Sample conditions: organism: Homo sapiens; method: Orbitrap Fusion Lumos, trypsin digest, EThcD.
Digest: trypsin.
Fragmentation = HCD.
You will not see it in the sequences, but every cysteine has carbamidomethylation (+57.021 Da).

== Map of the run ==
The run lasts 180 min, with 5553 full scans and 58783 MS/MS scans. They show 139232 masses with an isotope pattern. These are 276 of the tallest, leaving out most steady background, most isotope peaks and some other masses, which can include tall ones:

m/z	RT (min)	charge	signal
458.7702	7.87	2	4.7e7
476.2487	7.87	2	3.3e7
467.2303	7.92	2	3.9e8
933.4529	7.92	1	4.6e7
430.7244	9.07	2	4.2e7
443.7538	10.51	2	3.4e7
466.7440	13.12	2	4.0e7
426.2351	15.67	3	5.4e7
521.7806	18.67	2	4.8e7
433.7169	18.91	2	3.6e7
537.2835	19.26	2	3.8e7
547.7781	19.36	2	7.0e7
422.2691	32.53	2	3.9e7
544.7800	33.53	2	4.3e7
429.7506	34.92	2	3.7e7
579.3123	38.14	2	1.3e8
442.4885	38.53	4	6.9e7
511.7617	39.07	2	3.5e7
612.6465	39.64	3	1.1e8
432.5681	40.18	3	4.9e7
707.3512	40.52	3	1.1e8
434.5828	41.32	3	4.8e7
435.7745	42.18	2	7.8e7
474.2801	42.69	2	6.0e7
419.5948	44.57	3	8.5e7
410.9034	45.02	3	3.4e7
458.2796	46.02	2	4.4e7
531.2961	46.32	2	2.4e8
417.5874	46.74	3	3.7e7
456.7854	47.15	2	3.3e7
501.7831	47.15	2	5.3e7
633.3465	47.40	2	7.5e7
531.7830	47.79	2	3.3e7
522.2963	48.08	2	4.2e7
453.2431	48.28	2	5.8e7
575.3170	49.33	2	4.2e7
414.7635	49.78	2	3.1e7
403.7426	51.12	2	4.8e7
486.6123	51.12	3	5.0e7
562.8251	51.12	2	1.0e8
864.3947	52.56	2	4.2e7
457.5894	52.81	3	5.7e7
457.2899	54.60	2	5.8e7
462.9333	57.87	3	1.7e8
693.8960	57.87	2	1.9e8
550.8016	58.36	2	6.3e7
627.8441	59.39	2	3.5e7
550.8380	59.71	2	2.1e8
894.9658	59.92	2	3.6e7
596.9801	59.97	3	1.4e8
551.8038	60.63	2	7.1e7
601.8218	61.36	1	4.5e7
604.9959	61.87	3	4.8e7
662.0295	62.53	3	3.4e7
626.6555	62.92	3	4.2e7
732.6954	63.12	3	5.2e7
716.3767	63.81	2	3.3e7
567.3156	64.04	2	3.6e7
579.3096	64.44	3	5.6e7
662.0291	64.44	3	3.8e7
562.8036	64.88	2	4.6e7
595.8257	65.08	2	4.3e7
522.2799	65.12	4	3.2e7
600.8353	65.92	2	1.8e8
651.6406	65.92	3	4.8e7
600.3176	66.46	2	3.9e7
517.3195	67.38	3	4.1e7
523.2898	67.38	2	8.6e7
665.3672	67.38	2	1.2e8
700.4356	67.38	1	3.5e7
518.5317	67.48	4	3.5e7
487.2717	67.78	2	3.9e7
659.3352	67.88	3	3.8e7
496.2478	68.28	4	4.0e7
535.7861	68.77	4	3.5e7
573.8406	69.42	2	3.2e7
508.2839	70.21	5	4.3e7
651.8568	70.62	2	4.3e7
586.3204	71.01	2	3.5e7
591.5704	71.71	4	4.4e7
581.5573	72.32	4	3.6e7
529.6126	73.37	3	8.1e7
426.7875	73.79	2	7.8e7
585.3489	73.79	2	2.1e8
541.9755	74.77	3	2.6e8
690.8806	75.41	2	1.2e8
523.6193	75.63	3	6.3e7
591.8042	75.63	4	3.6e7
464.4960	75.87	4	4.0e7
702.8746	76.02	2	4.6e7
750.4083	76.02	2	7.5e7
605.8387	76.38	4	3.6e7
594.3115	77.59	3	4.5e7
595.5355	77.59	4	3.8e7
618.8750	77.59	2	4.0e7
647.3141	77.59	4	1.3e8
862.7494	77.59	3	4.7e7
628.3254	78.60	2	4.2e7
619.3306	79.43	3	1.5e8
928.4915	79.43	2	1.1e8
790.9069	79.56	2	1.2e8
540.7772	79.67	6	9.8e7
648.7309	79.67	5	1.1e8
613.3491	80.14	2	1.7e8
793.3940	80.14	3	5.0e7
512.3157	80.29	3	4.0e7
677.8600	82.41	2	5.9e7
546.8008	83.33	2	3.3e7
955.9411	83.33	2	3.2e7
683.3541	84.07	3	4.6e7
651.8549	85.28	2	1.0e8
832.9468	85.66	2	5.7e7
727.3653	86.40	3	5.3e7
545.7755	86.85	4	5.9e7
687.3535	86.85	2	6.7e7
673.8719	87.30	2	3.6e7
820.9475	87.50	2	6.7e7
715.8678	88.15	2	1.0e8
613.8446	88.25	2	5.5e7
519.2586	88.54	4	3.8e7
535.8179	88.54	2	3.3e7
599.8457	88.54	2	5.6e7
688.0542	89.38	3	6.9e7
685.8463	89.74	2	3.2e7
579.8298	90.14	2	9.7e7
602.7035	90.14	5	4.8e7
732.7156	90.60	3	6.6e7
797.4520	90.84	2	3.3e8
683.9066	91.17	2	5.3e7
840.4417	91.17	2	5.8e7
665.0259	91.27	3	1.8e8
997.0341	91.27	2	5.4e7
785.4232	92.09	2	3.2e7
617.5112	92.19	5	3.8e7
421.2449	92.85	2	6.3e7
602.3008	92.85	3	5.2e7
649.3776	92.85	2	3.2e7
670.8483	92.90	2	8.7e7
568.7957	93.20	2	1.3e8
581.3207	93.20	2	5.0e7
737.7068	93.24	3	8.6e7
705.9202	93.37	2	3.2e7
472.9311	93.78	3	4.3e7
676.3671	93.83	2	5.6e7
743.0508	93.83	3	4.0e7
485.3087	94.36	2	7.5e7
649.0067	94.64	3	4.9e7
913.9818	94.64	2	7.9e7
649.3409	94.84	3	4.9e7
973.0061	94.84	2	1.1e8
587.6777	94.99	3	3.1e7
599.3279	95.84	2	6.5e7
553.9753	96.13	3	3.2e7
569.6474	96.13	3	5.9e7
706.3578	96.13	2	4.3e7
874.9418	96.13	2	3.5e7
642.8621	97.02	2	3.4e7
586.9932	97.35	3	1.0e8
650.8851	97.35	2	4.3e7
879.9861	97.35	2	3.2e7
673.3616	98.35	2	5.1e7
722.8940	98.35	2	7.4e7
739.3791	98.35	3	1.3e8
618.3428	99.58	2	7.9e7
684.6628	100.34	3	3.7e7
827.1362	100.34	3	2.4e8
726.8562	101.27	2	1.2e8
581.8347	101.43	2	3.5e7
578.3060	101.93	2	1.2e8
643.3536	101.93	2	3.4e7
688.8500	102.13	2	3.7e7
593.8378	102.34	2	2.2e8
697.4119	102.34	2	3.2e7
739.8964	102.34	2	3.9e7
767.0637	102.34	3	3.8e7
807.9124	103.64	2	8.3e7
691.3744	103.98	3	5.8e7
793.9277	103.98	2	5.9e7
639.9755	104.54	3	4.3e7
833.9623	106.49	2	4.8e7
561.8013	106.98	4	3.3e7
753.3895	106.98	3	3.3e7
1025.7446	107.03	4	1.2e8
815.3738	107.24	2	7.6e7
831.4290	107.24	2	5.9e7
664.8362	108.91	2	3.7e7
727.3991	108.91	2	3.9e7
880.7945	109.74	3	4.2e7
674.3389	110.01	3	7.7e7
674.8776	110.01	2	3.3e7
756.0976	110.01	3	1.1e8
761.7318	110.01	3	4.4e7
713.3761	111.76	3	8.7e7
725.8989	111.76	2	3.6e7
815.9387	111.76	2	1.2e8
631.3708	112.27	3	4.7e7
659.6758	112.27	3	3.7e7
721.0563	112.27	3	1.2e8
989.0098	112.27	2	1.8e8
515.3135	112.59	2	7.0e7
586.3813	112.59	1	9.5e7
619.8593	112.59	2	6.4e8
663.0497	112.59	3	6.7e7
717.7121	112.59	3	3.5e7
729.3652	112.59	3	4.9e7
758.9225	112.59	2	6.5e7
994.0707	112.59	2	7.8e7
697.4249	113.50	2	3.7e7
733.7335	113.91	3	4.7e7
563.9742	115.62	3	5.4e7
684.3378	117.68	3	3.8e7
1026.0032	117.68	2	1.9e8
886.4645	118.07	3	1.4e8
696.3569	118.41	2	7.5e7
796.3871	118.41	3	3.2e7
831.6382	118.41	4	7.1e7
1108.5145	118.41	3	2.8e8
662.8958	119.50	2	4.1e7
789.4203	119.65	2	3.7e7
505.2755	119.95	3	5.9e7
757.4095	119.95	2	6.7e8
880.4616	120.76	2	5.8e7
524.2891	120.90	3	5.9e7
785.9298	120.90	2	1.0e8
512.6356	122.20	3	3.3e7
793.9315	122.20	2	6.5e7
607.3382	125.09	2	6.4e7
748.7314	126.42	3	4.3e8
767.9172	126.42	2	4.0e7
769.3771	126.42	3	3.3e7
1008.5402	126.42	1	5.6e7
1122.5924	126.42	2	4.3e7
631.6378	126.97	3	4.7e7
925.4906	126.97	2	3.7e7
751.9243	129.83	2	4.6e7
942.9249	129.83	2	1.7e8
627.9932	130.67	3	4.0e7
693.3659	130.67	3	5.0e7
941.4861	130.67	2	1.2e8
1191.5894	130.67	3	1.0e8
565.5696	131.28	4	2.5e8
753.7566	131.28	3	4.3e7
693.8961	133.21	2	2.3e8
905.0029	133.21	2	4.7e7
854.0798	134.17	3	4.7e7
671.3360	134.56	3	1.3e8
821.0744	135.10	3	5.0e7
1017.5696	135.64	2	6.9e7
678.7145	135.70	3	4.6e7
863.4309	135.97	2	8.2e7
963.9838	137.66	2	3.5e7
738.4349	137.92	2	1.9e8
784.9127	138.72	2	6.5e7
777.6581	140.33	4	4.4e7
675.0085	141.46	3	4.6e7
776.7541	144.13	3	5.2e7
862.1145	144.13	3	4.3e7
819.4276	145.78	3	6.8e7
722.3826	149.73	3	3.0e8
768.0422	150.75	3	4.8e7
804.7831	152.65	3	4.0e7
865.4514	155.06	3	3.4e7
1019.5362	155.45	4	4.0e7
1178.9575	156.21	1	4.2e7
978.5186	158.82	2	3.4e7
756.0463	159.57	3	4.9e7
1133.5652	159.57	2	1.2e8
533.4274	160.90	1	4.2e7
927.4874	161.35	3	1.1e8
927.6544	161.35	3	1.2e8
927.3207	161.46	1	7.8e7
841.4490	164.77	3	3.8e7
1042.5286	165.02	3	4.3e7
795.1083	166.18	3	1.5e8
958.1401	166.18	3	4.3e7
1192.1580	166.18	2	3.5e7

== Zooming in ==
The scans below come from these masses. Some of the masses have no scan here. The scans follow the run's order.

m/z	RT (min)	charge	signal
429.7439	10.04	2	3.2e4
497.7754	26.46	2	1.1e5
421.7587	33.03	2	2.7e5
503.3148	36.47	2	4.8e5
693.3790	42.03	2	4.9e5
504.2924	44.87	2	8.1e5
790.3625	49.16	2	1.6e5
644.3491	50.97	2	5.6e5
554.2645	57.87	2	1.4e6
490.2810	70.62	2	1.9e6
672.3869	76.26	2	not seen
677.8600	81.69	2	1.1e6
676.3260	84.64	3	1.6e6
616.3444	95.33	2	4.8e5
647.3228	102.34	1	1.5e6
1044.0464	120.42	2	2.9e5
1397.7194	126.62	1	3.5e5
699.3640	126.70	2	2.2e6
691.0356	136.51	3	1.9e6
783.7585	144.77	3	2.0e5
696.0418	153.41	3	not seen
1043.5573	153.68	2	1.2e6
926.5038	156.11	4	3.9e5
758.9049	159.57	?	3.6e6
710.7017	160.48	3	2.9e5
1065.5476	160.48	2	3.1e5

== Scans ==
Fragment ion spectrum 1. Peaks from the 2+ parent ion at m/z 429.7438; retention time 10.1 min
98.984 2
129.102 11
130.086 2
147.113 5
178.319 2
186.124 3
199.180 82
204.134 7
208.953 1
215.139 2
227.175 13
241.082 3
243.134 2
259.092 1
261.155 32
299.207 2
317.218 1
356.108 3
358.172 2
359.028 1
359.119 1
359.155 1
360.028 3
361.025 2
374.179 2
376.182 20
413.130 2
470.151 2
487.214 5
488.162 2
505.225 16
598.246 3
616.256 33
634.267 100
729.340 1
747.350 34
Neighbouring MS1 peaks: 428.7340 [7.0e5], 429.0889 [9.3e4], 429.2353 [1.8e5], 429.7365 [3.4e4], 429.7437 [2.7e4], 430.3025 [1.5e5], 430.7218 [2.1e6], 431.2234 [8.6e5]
Best match: ITGLPGDGK via the M+1 peak, 45%
Ions assigned:
129.10	y1-H2O
130.09	y1-NH3
147.11	y1
186.12	y2-H2O
204.13	y2
215.14	b2
358.17	y4-H2O
359.16	y4-NH3
376.18	y4
Likely also present: LIEEDGGK [z=2] - b2 227.18, y3 261.16, y5 505.23, y6 634.27, y7 747.35

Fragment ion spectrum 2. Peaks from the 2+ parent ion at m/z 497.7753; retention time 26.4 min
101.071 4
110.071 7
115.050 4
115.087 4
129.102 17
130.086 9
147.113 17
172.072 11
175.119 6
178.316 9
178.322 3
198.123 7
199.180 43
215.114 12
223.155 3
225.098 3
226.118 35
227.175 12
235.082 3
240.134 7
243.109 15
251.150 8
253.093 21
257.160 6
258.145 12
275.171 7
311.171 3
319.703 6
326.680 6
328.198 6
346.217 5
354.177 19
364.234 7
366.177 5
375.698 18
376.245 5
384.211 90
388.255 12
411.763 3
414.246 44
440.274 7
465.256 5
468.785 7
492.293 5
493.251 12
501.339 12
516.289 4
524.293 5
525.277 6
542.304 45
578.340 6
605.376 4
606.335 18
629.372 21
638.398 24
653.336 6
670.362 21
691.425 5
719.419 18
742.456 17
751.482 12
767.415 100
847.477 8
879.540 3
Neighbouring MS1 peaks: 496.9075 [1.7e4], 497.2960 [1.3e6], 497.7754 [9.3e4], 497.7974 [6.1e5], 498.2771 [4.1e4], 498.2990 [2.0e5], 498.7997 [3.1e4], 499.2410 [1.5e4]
Best match: DHILNNLR, 90%
Ions assigned:
110.07	imm H
175.12	y1
225.10	a2
235.08	b2-H2O
240.13	b4++
253.09	b2
354.18	b6++
366.18	b3
516.29	y4
629.37	y5
742.46	y6

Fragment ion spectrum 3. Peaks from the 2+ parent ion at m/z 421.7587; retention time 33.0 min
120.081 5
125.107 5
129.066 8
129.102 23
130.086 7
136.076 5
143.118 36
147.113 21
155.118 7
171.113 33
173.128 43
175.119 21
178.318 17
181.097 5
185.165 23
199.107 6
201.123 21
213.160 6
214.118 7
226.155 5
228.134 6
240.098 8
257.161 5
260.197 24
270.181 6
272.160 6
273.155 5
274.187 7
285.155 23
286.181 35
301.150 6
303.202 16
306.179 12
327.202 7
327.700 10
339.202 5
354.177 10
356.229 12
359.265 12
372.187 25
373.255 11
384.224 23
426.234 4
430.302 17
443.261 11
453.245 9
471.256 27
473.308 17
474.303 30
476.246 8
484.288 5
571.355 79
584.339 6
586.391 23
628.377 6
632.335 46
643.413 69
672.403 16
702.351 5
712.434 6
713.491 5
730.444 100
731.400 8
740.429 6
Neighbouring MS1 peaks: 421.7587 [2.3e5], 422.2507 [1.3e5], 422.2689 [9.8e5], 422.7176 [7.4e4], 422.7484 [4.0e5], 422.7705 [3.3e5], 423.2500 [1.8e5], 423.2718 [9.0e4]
Best match: GLTPTVVR, 65% / GITPTVVR, 25%
Ions assigned (top candidate):
143.12	a2
171.11	b2
175.12	y1
257.16	y2-NH3
272.16	b3
274.19	y2
286.18	y5++
327.70	y6-H2O++
356.23	y3-NH3
373.26	y3
474.30	y4
571.36	y5
672.40	y6
Likely also present: LSGGVAVIK [z=2] - y1 147.11, b2 201.12, y2 260.20, y3 359.27, y4 430.30, b7 584.34, y6 586.39, y7 643.41, y8 730.44

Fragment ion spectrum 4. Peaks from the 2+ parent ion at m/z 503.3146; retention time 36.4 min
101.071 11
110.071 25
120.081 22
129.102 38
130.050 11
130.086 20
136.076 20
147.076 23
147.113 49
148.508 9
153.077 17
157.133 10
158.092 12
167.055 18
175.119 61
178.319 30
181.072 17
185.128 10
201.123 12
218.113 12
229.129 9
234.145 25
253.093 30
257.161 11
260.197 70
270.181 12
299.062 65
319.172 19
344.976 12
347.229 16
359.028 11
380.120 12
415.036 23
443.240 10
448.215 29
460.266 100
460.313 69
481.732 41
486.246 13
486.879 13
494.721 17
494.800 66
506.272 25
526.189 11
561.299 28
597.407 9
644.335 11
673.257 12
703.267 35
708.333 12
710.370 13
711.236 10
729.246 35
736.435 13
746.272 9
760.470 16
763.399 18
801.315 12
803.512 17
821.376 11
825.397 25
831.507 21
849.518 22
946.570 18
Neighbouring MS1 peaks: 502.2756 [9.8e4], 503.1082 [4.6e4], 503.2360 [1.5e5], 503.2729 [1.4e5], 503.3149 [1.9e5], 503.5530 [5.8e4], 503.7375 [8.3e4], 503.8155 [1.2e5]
Best match: RLLLTYAR, 99%
Ions assigned:
136.08	imm Y
158.09	y1-NH3
175.12	y1
229.13	y2-NH3
494.80	precursor-NH3++
597.41	b5
736.44	y6
760.47	b6
803.51	a7
831.51	b7
849.52	y7
Likely also present: DHGESFQM[Oxidation]LESGR [z=3] - b2 253.09, y3 319.17, y4 448.22, b5 526.19, y5 561.30, b6 673.26, y6 708.33, b7 801.32

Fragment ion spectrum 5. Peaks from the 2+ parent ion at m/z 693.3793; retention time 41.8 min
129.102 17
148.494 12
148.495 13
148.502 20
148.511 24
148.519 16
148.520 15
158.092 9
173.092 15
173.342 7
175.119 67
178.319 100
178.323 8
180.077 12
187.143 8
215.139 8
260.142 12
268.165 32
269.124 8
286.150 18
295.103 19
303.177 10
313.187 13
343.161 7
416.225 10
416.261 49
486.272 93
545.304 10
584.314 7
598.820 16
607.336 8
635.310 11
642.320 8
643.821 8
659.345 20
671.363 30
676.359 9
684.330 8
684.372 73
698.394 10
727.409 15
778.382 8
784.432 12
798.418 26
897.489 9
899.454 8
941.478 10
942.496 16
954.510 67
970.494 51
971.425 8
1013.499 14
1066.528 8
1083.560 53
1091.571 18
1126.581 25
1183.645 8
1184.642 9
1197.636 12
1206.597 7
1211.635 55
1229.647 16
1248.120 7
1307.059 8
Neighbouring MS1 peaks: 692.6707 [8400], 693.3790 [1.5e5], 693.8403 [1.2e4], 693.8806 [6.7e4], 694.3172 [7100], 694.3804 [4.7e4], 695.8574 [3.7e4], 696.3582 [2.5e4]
Best match: ATLEGVRNELQR, 99%
Ions assigned:
158.09	y1-NH3
173.09	b2
175.12	y1
187.14	int. TL-CO
215.14	int. TL
268.17	b3-H2O
286.15	y2-NH3
303.18	y2
416.26	y3
486.27	y8++
545.30	y4
598.82	y10-NH3++
607.34	y10++
642.32	y5-NH3
659.35	y5
684.37	precursor-H2O++
727.41	b7
798.42	y6-NH3
897.49	y7-NH3
942.50	a9
954.51	y8-NH3
970.49	b9
1183.65	a11
1184.64	a11 13C
1211.64	b11

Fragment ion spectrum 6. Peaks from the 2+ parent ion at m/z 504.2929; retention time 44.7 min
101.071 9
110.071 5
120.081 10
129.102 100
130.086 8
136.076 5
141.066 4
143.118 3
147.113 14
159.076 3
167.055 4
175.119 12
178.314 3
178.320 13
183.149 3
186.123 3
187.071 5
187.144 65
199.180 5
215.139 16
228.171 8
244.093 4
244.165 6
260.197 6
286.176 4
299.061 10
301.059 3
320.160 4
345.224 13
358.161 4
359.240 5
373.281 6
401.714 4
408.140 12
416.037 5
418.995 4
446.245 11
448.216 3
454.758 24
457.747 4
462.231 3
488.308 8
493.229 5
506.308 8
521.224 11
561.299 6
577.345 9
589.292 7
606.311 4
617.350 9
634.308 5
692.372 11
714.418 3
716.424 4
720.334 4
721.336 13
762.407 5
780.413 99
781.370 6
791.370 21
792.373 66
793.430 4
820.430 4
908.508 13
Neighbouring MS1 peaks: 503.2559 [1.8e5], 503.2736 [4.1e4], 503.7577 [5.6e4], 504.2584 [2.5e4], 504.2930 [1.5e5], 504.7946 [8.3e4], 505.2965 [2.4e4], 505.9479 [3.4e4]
Best match: VKYEDLLK, 98%
Ions assigned:
129.10	y1-H2O
130.09	y1-NH3
136.08	imm Y
147.11	y1
228.17	b2
260.20	y2
358.16	int. EDL
373.28	y3
408.14	int. YED
446.25	y7-NH3++
454.76	y7++
488.31	y4
521.22	int. YEDL
617.35	y5
762.41	y6-H2O
780.41	y6
908.51	y7

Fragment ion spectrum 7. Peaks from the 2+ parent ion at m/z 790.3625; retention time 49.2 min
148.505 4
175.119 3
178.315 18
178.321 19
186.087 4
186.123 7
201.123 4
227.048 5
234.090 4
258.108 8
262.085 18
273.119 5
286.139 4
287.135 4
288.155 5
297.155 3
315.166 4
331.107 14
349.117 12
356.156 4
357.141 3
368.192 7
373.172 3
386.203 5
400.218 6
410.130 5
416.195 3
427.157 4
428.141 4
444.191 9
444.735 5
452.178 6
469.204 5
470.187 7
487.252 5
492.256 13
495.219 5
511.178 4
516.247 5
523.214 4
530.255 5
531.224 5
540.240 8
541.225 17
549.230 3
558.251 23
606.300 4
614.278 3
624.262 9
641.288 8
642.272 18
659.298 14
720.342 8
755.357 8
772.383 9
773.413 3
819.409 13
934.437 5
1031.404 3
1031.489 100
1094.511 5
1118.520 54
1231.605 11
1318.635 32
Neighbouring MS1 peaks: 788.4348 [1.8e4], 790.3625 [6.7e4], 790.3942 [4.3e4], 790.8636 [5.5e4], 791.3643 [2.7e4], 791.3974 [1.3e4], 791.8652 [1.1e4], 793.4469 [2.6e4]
Best match: TCSLSPDVNNPGYR, 75% / TCSISPDVNNPGYR, 25%
Ions assigned (top candidate):
175.12	y1
201.12	int. SL
234.09	a2
262.09	b2
288.16	int. SLS
331.11	b3-H2O
349.12	b3
444.19	b4-H2O
492.26	y4
516.25	y9++
531.22	b5-H2O
540.24	int. PDVNN
549.23	b5
606.30	y5
720.34	y6
819.41	y7
934.44	y8
1031.49	y9
1118.52	y10
1231.61	y11
1318.64	y12

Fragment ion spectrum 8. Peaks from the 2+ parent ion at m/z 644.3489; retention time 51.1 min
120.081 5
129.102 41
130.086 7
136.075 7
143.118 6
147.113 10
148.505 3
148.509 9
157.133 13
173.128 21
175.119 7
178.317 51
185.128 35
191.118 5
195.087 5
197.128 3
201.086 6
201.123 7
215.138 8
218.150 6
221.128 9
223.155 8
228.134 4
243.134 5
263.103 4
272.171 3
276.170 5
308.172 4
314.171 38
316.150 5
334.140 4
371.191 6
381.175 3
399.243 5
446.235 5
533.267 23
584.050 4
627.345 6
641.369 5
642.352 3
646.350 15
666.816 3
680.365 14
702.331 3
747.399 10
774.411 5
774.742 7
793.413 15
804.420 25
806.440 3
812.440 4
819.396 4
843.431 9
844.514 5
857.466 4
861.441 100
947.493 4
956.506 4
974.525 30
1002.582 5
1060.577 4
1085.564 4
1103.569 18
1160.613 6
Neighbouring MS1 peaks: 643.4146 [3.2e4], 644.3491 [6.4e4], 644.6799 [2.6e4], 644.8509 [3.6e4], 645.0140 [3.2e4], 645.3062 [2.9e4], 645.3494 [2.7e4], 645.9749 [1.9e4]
Best match: LAELGGTISSSPR, 99%
Ions assigned:
157.13	a2
173.13	int. IS-CO
175.12	y1
185.13	b2
197.13	int. TI-H2O
201.09	int. AE
201.12	int. IS
215.14	int. TI
228.13	int. LGG
243.13	int. EL
272.17	y2
314.17	b3
371.19	int. AELG
446.24	y4
533.27	y5
646.35	y6
747.40	y7
804.42	y8
843.43	y9-H2O
861.44	y9
956.51	y10-H2O
974.53	y10
1085.56	y11-H2O
1103.57	y11

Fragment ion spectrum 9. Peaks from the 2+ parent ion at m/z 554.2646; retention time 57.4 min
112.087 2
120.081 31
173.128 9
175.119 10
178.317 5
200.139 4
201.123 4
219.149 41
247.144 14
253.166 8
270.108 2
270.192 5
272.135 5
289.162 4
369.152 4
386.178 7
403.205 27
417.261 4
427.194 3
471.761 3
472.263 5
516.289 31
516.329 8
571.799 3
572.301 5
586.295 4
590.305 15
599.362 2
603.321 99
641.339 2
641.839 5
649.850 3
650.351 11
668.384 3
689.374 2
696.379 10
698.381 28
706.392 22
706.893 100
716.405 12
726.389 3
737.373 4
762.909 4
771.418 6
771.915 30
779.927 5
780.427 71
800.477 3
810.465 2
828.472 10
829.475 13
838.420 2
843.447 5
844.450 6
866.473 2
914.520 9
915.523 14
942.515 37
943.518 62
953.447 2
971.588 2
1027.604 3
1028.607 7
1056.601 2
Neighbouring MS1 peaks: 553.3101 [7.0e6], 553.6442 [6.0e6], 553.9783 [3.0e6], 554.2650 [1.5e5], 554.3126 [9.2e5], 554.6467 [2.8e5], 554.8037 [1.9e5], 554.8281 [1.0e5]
Best match: GPDTFPFNGR, 75%
Ions assigned:
112.09	imm R-NH3
120.08	imm F
175.12	y1
270.11	b3
590.31	y5
737.37	y6
838.42	y7
953.45	y8
Likely also present: VFLRPGTGNISINNR [z=3] - b2 247.14, y2 289.16, y3 403.21, y4 516.29, b4 516.33, y5 603.32, y6 716.41, b8 828.47, b9 942.52

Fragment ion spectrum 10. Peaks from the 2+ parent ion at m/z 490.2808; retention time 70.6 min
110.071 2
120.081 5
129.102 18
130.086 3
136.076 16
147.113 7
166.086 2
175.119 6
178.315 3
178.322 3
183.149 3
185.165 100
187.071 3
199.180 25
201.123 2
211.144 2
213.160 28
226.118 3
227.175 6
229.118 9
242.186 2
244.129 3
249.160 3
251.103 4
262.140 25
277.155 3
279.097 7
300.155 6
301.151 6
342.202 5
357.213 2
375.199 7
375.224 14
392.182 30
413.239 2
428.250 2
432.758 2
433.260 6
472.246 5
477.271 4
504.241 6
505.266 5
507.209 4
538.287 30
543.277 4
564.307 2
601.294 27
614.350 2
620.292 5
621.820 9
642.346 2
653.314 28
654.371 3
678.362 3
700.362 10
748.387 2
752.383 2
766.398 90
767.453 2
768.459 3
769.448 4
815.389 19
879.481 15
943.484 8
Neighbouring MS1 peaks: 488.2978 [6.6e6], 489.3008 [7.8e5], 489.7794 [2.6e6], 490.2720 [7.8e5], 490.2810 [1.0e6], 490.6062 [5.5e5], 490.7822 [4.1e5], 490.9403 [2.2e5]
Best match: unknown
Some peaks fit a peptide that may have been co-isolated: VIIDYLDK [z=2] - y1 147.11, b2 213.16, y2 262.14, y3 375.22, y4 538.29, y5 653.31, y6 766.40, y7 879.48

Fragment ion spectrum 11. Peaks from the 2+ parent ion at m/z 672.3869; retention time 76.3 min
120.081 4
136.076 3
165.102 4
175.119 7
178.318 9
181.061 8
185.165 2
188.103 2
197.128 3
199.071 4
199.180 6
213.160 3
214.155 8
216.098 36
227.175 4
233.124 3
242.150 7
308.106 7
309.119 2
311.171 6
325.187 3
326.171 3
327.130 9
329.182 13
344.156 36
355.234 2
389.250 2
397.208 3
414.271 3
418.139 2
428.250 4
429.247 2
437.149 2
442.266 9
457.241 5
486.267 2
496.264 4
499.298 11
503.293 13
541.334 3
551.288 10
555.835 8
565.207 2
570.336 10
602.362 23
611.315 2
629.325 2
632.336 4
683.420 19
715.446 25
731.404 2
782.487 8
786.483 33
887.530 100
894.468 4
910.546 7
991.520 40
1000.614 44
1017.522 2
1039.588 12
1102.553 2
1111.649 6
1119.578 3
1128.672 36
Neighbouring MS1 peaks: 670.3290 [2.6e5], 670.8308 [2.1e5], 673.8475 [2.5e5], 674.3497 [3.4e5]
Best match: SQQITAIVNTIR, 99%
Ions assigned:
175.12	y1
185.17	int. IV-CO
188.10	a2
199.07	b2-NH3
213.16	int. IV
214.16	int. QI-CO
216.10	b2
242.15	int. QI
311.17	int. NTI-H2O
327.13	b3-NH3
329.18	int. NTI
344.16	b3
389.25	y3
428.25	int. IVNT
429.25	a4
457.24	b4
486.27	y4-NH3
503.29	y4
555.84	y10-H2O++
602.36	y5
611.32	b6-H2O
629.33	b6
715.45	y6
786.48	y7
887.53	y8
1000.61	y9
1111.65	y10-NH3
1128.67	y10

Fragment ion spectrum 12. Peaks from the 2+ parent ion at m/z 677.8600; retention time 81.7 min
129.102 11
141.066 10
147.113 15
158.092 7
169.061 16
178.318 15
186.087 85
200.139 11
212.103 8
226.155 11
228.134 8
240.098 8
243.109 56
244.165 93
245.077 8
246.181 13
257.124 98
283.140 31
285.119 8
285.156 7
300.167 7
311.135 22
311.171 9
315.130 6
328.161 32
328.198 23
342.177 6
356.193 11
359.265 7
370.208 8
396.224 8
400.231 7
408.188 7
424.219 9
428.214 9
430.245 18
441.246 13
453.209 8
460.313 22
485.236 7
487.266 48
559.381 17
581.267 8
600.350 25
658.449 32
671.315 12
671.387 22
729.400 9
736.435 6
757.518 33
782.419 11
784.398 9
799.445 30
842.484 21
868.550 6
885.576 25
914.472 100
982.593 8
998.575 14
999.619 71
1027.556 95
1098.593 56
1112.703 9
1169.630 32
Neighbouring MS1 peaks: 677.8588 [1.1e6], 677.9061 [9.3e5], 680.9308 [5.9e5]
Best match: ANAALDQAIGWPK, 99%
Ions assigned:
129.10	y1-H2O
147.11	y1
158.09	a2
169.06	b2-NH3
186.09	b2
226.16	y2-H2O
240.10	b3-NH3
244.17	y2
257.12	b3
300.17	a4
311.14	b4-NH3
315.13	int. DQA
328.16	b4
370.21	int. NAAL
424.22	b5-NH3
428.21	int. ALDQ
430.25	y3
441.25	b5
487.27	y4
600.35	y5
671.39	y6
782.42	y7-NH3
799.45	y7
914.47	y8
1027.56	y9
1098.59	y10
1169.63	y11
Likely also present: AGNINQVVVTIVK [z=2] - b3 243.11, y2 246.18, b4 356.19, y3 359.27, y4 460.31, y5 559.38, y6 658.45, y7 757.52, y8 885.58, y9 999.62, y10 1112.70

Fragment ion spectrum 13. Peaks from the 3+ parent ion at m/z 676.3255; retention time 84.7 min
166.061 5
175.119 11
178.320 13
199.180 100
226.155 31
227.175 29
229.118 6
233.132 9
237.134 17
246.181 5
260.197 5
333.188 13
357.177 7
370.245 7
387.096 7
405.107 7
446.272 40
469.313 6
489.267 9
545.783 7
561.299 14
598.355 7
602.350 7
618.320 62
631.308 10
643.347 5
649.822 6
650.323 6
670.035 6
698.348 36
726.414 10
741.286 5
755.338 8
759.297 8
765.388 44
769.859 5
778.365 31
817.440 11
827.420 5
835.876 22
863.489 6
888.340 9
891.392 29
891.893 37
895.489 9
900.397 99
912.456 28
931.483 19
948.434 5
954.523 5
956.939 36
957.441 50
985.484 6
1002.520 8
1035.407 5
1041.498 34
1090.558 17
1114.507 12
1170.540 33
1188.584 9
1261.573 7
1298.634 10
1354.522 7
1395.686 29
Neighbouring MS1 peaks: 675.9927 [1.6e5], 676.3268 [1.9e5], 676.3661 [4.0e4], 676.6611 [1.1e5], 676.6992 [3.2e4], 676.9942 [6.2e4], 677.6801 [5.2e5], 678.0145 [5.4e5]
Best match: unassigned
Some peaks fit a peptide that may have been co-isolated: IIEDCPKEEFFGDISAR [z=3] - y1 175.12, b2 227.18, y3 333.19, y4 446.27, y5 561.30, y6 618.32, y7 765.39, y8 912.46, y9 1041.50, b9 1114.51, y10 1170.54, b10 1261.57, y11 1298.63, y12 1395.69

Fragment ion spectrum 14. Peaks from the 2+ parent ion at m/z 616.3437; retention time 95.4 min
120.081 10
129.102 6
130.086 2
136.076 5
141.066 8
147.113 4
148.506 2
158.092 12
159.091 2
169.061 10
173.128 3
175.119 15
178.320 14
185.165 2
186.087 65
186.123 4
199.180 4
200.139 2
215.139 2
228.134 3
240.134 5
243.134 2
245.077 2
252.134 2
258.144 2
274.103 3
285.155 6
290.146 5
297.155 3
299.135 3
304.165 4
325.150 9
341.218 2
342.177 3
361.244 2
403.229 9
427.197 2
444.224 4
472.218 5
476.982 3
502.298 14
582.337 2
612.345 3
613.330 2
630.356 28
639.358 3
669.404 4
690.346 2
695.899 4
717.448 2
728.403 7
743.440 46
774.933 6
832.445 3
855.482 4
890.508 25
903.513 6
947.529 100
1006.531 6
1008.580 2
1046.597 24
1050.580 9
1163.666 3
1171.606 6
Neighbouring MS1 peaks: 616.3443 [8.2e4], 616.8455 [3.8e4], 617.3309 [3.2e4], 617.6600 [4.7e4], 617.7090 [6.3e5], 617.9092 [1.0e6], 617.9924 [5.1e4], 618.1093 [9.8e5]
Best match: ANVGFLQVIDR, 99%
Ions assigned:
120.08	imm F
158.09	a2
169.06	b2-NH3
175.12	y1
186.09	b2
200.14	int. QV-CO
228.13	int. QV
285.16	b3
290.15	y2
304.17	int. VGF
325.15	b4-NH3
341.22	int. LQV
342.18	b4
403.23	y3
472.22	b5-NH3
502.30	y4
612.35	y5-H2O
613.33	y5-NH3
630.36	y5
743.44	y6
890.51	y7
947.53	y8
1046.60	y9

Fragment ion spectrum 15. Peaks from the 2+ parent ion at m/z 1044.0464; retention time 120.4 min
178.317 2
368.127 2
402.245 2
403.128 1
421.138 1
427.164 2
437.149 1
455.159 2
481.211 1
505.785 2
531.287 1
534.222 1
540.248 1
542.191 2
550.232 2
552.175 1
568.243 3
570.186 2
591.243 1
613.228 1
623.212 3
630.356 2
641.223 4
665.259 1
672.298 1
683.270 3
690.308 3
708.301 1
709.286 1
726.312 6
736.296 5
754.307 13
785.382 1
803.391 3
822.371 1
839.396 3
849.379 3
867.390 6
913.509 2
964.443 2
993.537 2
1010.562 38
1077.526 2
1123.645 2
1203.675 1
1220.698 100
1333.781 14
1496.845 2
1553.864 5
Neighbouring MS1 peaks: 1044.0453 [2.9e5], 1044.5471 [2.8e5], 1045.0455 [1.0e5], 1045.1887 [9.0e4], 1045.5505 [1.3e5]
Best match: IADSM[Oxidation]GYIPLPPSVVEQVR, 99%
Ions assigned:
368.13	int. M[Oxidation]GY
402.25	y3
421.14	int. ADSM[Oxidation]
455.16	int. SM[Oxidation]GY
481.21	int. M[Oxidation]GYI
505.79	y9++
531.29	y4
534.22	b5
591.24	b6
630.36	y5
690.31	b7-CH4SO
726.31	a7
736.30	b7-H2O
754.31	b7
803.39	b8-CH4SO
839.40	a8
849.38	b8-H2O
867.39	b8
913.51	y8
964.44	b9
993.54	y9-NH3
1010.56	y9
1077.53	b10
1123.65	y10
1203.68	y11-NH3
1220.70	y11
1333.78	y12
1496.85	y13
1553.86	y14

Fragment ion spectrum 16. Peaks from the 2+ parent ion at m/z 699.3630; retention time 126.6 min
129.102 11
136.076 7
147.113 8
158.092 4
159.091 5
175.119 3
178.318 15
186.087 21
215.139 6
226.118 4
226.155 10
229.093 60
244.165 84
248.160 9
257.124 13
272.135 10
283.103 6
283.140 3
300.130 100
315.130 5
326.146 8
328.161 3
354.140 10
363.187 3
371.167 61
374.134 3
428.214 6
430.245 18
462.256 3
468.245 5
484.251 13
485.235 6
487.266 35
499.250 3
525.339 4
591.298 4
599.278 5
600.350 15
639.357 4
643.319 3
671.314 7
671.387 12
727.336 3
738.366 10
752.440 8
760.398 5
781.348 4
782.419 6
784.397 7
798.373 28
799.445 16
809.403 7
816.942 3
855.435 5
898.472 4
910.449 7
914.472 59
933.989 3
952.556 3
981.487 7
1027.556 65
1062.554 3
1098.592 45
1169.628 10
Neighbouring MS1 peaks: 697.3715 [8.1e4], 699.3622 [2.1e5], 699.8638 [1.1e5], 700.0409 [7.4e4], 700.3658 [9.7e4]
Compared with scan 12, the neutral mass is about 43.01 Da heavier. Shared peaks include scan 12's y4, y5, y6, y7, y8, y9, y10 and y11. Moved by the same mass: that scan's b2 to 229.09, b3 to 300.13, b4 to 371.17, b5 to 484.25.
Best match: [Carbamyl]-ANAALDQAIGWPK, 85%
Ions assigned:
129.10	y1-H2O
147.11	y1
158.09	int. NA-CO
159.09	imm W
186.09	int. NA
226.16	y2-H2O
229.09	b2
244.17	y2
257.12	int. NAA
272.14	a3
283.10	b3-NH3
300.13	b3
315.13	int. DQA
354.14	b4-NH3
371.17	b4
428.21	int. ALDQ
430.25	y3
484.25	b5
487.27	y4
599.28	b6
600.35	y5
671.39	y6
727.34	b7
781.35	b8-NH3
782.42	y7-NH3
798.37	b8
799.45	y7
914.47	y8
1027.56	y9
1098.59	y10
1169.63	y11

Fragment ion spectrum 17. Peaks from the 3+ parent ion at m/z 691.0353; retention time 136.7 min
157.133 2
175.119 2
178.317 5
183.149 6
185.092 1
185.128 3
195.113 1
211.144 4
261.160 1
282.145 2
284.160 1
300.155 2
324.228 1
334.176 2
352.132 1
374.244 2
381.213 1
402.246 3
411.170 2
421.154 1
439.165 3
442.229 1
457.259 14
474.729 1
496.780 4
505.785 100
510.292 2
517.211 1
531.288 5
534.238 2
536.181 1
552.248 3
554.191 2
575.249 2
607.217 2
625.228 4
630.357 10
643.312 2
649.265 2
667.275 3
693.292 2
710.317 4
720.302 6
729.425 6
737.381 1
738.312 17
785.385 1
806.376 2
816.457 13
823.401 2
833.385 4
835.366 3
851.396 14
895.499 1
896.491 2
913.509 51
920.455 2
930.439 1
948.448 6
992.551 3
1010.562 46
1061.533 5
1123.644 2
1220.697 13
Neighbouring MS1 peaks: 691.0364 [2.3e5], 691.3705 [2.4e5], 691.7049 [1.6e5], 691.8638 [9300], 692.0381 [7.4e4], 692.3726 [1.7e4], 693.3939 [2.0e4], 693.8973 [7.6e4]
Relative to scan 15, this peptide measures about 15.99 Da lighter. Shared peaks include scan 15's y3, y4, y5, y8, y9, y9++, y10 and y11. Shifted by that mass: that scan's b6 to 575.25, b7 to 738.31, b8 to 851.40, b9 to 948.45, b10 to 1061.53.
Best match: IADSMGYIPLPPSVVEQVR, 99%
Ions assigned:
157.13	a2
175.12	y1
183.15	int. IP-CO
185.09	int. PS
185.13	b2
195.11	int. PP
211.14	int. IP
282.15	b3-H2O
284.16	int. PSV
300.16	b3
324.23	int. IPL
334.18	int. GYI
352.13	int. MGY
381.21	int. PPSV
402.25	y3
439.17	int. SMGY
457.26	y8++
496.78	y9-H2O++
505.79	y9++
531.29	y4
575.25	b6
630.36	y5
710.32	a7
720.30	b7-H2O
729.43	y6
738.31	b7
816.46	y7
823.40	a8
833.39	b8-H2O
851.40	b8
895.50	y8-H2O
896.49	y8-NH3
913.51	y8
920.46	a9
930.44	b9-H2O
948.45	b9
992.55	y9-H2O
1010.56	y9
1061.53	b10
1123.64	y10
1220.70	y11

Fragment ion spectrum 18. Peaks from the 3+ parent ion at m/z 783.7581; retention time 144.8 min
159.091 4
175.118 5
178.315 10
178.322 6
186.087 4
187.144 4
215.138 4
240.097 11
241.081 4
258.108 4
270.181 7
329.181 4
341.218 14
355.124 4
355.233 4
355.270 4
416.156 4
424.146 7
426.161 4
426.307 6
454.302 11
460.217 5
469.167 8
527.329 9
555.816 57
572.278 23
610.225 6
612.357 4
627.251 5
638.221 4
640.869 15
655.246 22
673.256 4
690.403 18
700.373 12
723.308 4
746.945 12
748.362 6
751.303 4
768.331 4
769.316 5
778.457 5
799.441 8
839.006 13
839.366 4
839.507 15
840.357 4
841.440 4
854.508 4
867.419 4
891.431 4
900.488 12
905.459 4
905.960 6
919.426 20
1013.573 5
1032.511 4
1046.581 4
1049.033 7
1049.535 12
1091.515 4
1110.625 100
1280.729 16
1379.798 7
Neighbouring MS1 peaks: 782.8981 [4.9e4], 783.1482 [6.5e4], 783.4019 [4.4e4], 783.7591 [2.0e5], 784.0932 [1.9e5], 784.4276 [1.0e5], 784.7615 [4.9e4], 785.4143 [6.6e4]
Best match: EQDNWLAIVGIPLTVKPGNER, 99%
Ions assigned:
159.09	imm W
175.12	y1
187.14	int. LT-CO
215.14	int. LT
240.10	b2-H2O
241.08	b2-NH3
258.11	b2
270.18	int. IVG
341.22	int. AIVG
355.12	b3-H2O
416.16	int. DNW
469.17	b4-H2O
555.82	y10++
572.28	y5
612.36	y11++
640.87	y12++
655.25	b5-H2O
673.26	b5
690.40	y13++
700.37	y6
746.95	y14++
768.33	b6-H2O
769.32	b6-NH3
799.44	y7
839.01	y16++
839.37	b7-H2O
839.51	y16++ 13C
840.36	b7-NH3
900.49	y8
1013.57	y9
1046.58	y19++
1110.63	y10
1280.73	y12
1379.80	y13

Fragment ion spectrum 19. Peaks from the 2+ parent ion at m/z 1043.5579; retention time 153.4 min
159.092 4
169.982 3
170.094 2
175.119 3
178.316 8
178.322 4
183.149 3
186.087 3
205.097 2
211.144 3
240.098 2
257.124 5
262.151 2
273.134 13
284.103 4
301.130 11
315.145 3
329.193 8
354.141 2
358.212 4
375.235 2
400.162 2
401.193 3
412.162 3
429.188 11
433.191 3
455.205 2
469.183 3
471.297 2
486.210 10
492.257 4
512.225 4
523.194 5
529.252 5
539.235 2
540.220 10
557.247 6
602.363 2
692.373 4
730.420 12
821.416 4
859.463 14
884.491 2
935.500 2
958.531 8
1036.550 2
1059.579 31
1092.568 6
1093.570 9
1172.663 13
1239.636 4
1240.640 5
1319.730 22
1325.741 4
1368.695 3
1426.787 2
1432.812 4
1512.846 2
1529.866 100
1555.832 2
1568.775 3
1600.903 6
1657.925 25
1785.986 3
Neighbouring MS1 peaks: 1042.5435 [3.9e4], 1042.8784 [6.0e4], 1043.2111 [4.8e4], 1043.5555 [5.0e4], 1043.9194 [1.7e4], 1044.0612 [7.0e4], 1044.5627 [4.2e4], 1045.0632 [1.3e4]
Best match: NWQGAPIFITVEGANILSR, 99%
Ions assigned:
159.09	imm W
175.12	y1
183.15	int. PI-CO
186.09	int. QG
211.14	int. PI
257.12	int. QGA
262.15	y2
273.13	a2
284.10	b2-NH3
301.13	b2
315.15	int. WQ
358.21	y3-NH3
375.24	y3
401.19	a3
412.16	b3-NH3
429.19	b3
469.18	b4-NH3
471.30	y4-NH3
486.21	b4
529.25	a5
539.24	b5-H2O
540.22	b5-NH3
557.25	b5
602.36	y5
730.42	y7
859.46	y8
884.49	y17-H2O++
958.53	y9
1059.58	y10
1172.66	y11
1319.73	y12
1432.81	y13
1512.85	y14-NH3
1529.87	y14
1600.90	y15
1657.93	y16
1785.99	y17
Likely also present: VGSGGVM[Oxidation]LPNHAPLVIAEQFGTLESLYPGR [z=3] - y3 329.19, y4 492.26, y6 692.37, y7 821.42, y10 1092.57, y11 1239.64

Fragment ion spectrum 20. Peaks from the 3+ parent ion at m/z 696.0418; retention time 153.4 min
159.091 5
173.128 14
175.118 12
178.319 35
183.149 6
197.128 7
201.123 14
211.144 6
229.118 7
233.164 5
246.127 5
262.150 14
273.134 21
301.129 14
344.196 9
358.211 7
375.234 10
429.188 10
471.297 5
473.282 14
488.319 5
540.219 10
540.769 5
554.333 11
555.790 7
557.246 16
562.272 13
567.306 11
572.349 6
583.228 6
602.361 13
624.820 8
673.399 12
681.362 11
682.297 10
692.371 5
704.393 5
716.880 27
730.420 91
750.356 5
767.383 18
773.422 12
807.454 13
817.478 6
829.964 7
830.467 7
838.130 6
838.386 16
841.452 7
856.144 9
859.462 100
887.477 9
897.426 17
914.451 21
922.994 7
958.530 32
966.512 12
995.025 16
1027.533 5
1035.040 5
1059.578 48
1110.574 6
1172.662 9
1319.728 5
The same neutral mass as scan 19, at another charge and at about the same time. Shared peaks include scan 19's y3, y5, y7, y8, y9, y10, y11 and y12.
Best match: NWQGAPIFITVEGANILSR, 99%
Ions assigned:
159.09	imm W
173.13	int. TV-CO
175.12	y1
183.15	int. PI-CO
201.12	int. TV
211.14	int. PI
229.12	int. VE
262.15	y2
273.13	a2
301.13	b2
358.21	y3-NH3
375.23	y3
429.19	b3
471.30	int. PIFI
488.32	y4
540.22	b5-NH3
557.25	b5
602.36	y5
673.40	y6
730.42	y7
750.36	b7-NH3
767.38	b7
841.45	y8-H2O
859.46	y8
897.43	b8-NH3
914.45	b8
958.53	y9
1027.53	b9
1059.58	y10
1110.57	b10-H2O
1172.66	y11
1319.73	y12

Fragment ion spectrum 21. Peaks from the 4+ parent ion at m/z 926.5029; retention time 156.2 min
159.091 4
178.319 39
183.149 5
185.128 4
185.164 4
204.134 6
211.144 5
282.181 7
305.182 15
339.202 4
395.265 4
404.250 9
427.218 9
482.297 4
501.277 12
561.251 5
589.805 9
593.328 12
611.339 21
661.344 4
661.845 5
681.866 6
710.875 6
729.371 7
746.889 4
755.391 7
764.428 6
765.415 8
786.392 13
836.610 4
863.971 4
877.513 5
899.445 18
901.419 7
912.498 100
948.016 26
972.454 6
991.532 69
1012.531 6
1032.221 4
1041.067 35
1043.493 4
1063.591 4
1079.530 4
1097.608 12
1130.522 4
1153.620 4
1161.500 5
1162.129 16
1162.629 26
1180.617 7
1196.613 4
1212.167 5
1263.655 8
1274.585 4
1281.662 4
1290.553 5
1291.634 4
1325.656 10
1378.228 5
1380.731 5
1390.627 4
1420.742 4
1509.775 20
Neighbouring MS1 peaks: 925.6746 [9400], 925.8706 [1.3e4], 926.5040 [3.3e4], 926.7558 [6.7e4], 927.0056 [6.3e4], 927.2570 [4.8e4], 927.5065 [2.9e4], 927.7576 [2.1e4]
Best match: LAPLSEPLQSGSTVEIVSAPGARPNPAWLNFVVTGK, 99%
Ions assigned:
159.09	imm W
183.15	int. PL-CO
185.13	b2
204.13	y2
211.14	int. PL
282.18	b3
305.18	y3
339.20	int. PLQ
395.27	b4
404.25	y4
427.22	int. PLSE
482.30	b5
593.33	b6-H2O
611.34	b6
729.37	int. PAWLNF
764.43	y7
863.97	y16++
877.51	y8
912.50	y17++
948.02	y18++
991.53	y19++
1041.07	y20++
1063.59	y9
1097.61	y21++
1153.62	y22-NH3++
1162.13	y22++
1162.63	y22++ 13C
1180.62	b12
1263.66	b13-H2O
1281.66	b13
1380.73	b14
1509.78	b15

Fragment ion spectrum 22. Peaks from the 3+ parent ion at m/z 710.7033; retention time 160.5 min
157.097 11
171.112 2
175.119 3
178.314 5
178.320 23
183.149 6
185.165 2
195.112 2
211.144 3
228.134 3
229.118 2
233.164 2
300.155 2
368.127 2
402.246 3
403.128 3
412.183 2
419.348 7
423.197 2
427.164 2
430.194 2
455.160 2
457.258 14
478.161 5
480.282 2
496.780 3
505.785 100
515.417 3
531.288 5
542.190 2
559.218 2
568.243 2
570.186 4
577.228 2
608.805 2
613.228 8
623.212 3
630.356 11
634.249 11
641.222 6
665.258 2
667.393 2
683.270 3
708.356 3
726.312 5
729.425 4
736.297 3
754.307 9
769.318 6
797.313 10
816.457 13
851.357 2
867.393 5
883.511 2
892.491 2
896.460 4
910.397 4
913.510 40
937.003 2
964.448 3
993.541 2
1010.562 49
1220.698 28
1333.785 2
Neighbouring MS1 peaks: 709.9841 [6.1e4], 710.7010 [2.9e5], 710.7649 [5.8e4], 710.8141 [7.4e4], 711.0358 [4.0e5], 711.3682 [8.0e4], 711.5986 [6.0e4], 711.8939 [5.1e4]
Relative to scan 15, the neutral mass is about 43.01 Da heavier. Recurring here: scan 15's y3, y4, y5, y8, y9, y9++, y11 and y12. Shifted by that mass: scan 15's b5 to 577.23, b6 to 634.25, b7 to 797.31, b8 to 910.40.
Best match: [Carbamyl]-IADSM[Oxidation]GYIPLPPSVVEQVR, 90%
Ions assigned:
157.10	b1
175.12	y1
183.15	int. IP-CO
195.11	int. PP
211.14	int. IP
228.13	b2
229.12	int. VE
368.13	int. M[Oxidation]GY
402.25	y3
412.18	b4-H2O
430.19	b4
455.16	int. SM[Oxidation]GY
457.26	y8++
480.28	int. PPSVV
496.78	y9-H2O++
505.79	y9++
531.29	y4
559.22	b5-H2O
577.23	b5
630.36	y5
634.25	b6
667.39	y12++
729.43	y6
769.32	a7
797.31	b7
816.46	y7
910.40	b8
913.51	y8
993.54	y9-NH3
1010.56	y9
1220.70	y11
1333.79	y12

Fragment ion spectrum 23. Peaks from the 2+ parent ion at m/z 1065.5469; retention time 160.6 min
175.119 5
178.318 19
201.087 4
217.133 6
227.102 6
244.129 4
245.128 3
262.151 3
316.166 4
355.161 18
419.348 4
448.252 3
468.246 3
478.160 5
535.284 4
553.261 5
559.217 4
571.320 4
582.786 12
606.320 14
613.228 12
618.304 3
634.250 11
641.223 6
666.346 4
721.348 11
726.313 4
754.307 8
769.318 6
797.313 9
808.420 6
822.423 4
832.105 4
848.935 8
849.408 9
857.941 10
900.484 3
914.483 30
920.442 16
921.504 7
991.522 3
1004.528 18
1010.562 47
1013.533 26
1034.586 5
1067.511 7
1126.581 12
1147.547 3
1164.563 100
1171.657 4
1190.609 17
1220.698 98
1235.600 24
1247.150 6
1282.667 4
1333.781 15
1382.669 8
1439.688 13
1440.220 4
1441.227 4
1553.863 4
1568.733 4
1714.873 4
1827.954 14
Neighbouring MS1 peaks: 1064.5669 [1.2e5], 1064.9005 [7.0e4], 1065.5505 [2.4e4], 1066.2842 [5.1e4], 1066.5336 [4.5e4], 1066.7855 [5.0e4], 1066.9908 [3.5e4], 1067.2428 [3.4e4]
Best match: [Carbamyl]-IADSM[Oxidation]GYIPLPPSVVEQVR, 40%
Ions assigned:
175.12	y1
559.22	b5-H2O
634.25	b6
769.32	a7
797.31	b7
1010.56	y9
1220.70	y11
1333.78	y12
1553.86	y14

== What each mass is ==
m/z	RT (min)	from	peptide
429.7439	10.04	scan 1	ITGLPGDGK via the M+1 peak (only a guess)
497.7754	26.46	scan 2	DHILNNLR
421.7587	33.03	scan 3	GLTPTVVR (I or L uncertain)
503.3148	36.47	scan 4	RLLLTYAR
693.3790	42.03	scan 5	ATLEGVRNELQR
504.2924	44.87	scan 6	VKYEDLLK
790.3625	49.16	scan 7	TCSLSPDVNNPGYR (I or L uncertain)
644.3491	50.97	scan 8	LAELGGTISSSPR
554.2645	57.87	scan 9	GPDTFPFNGR (uncertain)
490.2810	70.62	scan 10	unassigned
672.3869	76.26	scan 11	SQQITAIVNTIR
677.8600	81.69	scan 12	ANAALDQAIGWPK
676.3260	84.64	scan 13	unassigned
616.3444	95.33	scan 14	ANVGFLQVIDR
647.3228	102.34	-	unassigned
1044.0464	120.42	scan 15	IADSM[Oxidation]GYIPLPPSVVEQVR
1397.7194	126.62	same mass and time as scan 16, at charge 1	[Carbamyl]-ANAALDQAIGWPK
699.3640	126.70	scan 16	[Carbamyl]-ANAALDQAIGWPK
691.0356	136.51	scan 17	IADSMGYIPLPPSVVEQVR
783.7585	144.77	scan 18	EQDNWLAIVGIPLTVKPGNER
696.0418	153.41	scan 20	NWQGAPIFITVEGANILSR
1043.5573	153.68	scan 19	NWQGAPIFITVEGANILSR
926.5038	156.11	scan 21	LAPLSEPLQSGSTVEIVSAPGARPNPAWLNFVVTGK
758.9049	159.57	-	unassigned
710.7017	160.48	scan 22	[Carbamyl]-IADSM[Oxidation]GYIPLPPSVVEQVR
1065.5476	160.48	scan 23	[Carbamyl]-IADSM[Oxidation]GYIPLPPSVVEQVR (only a guess)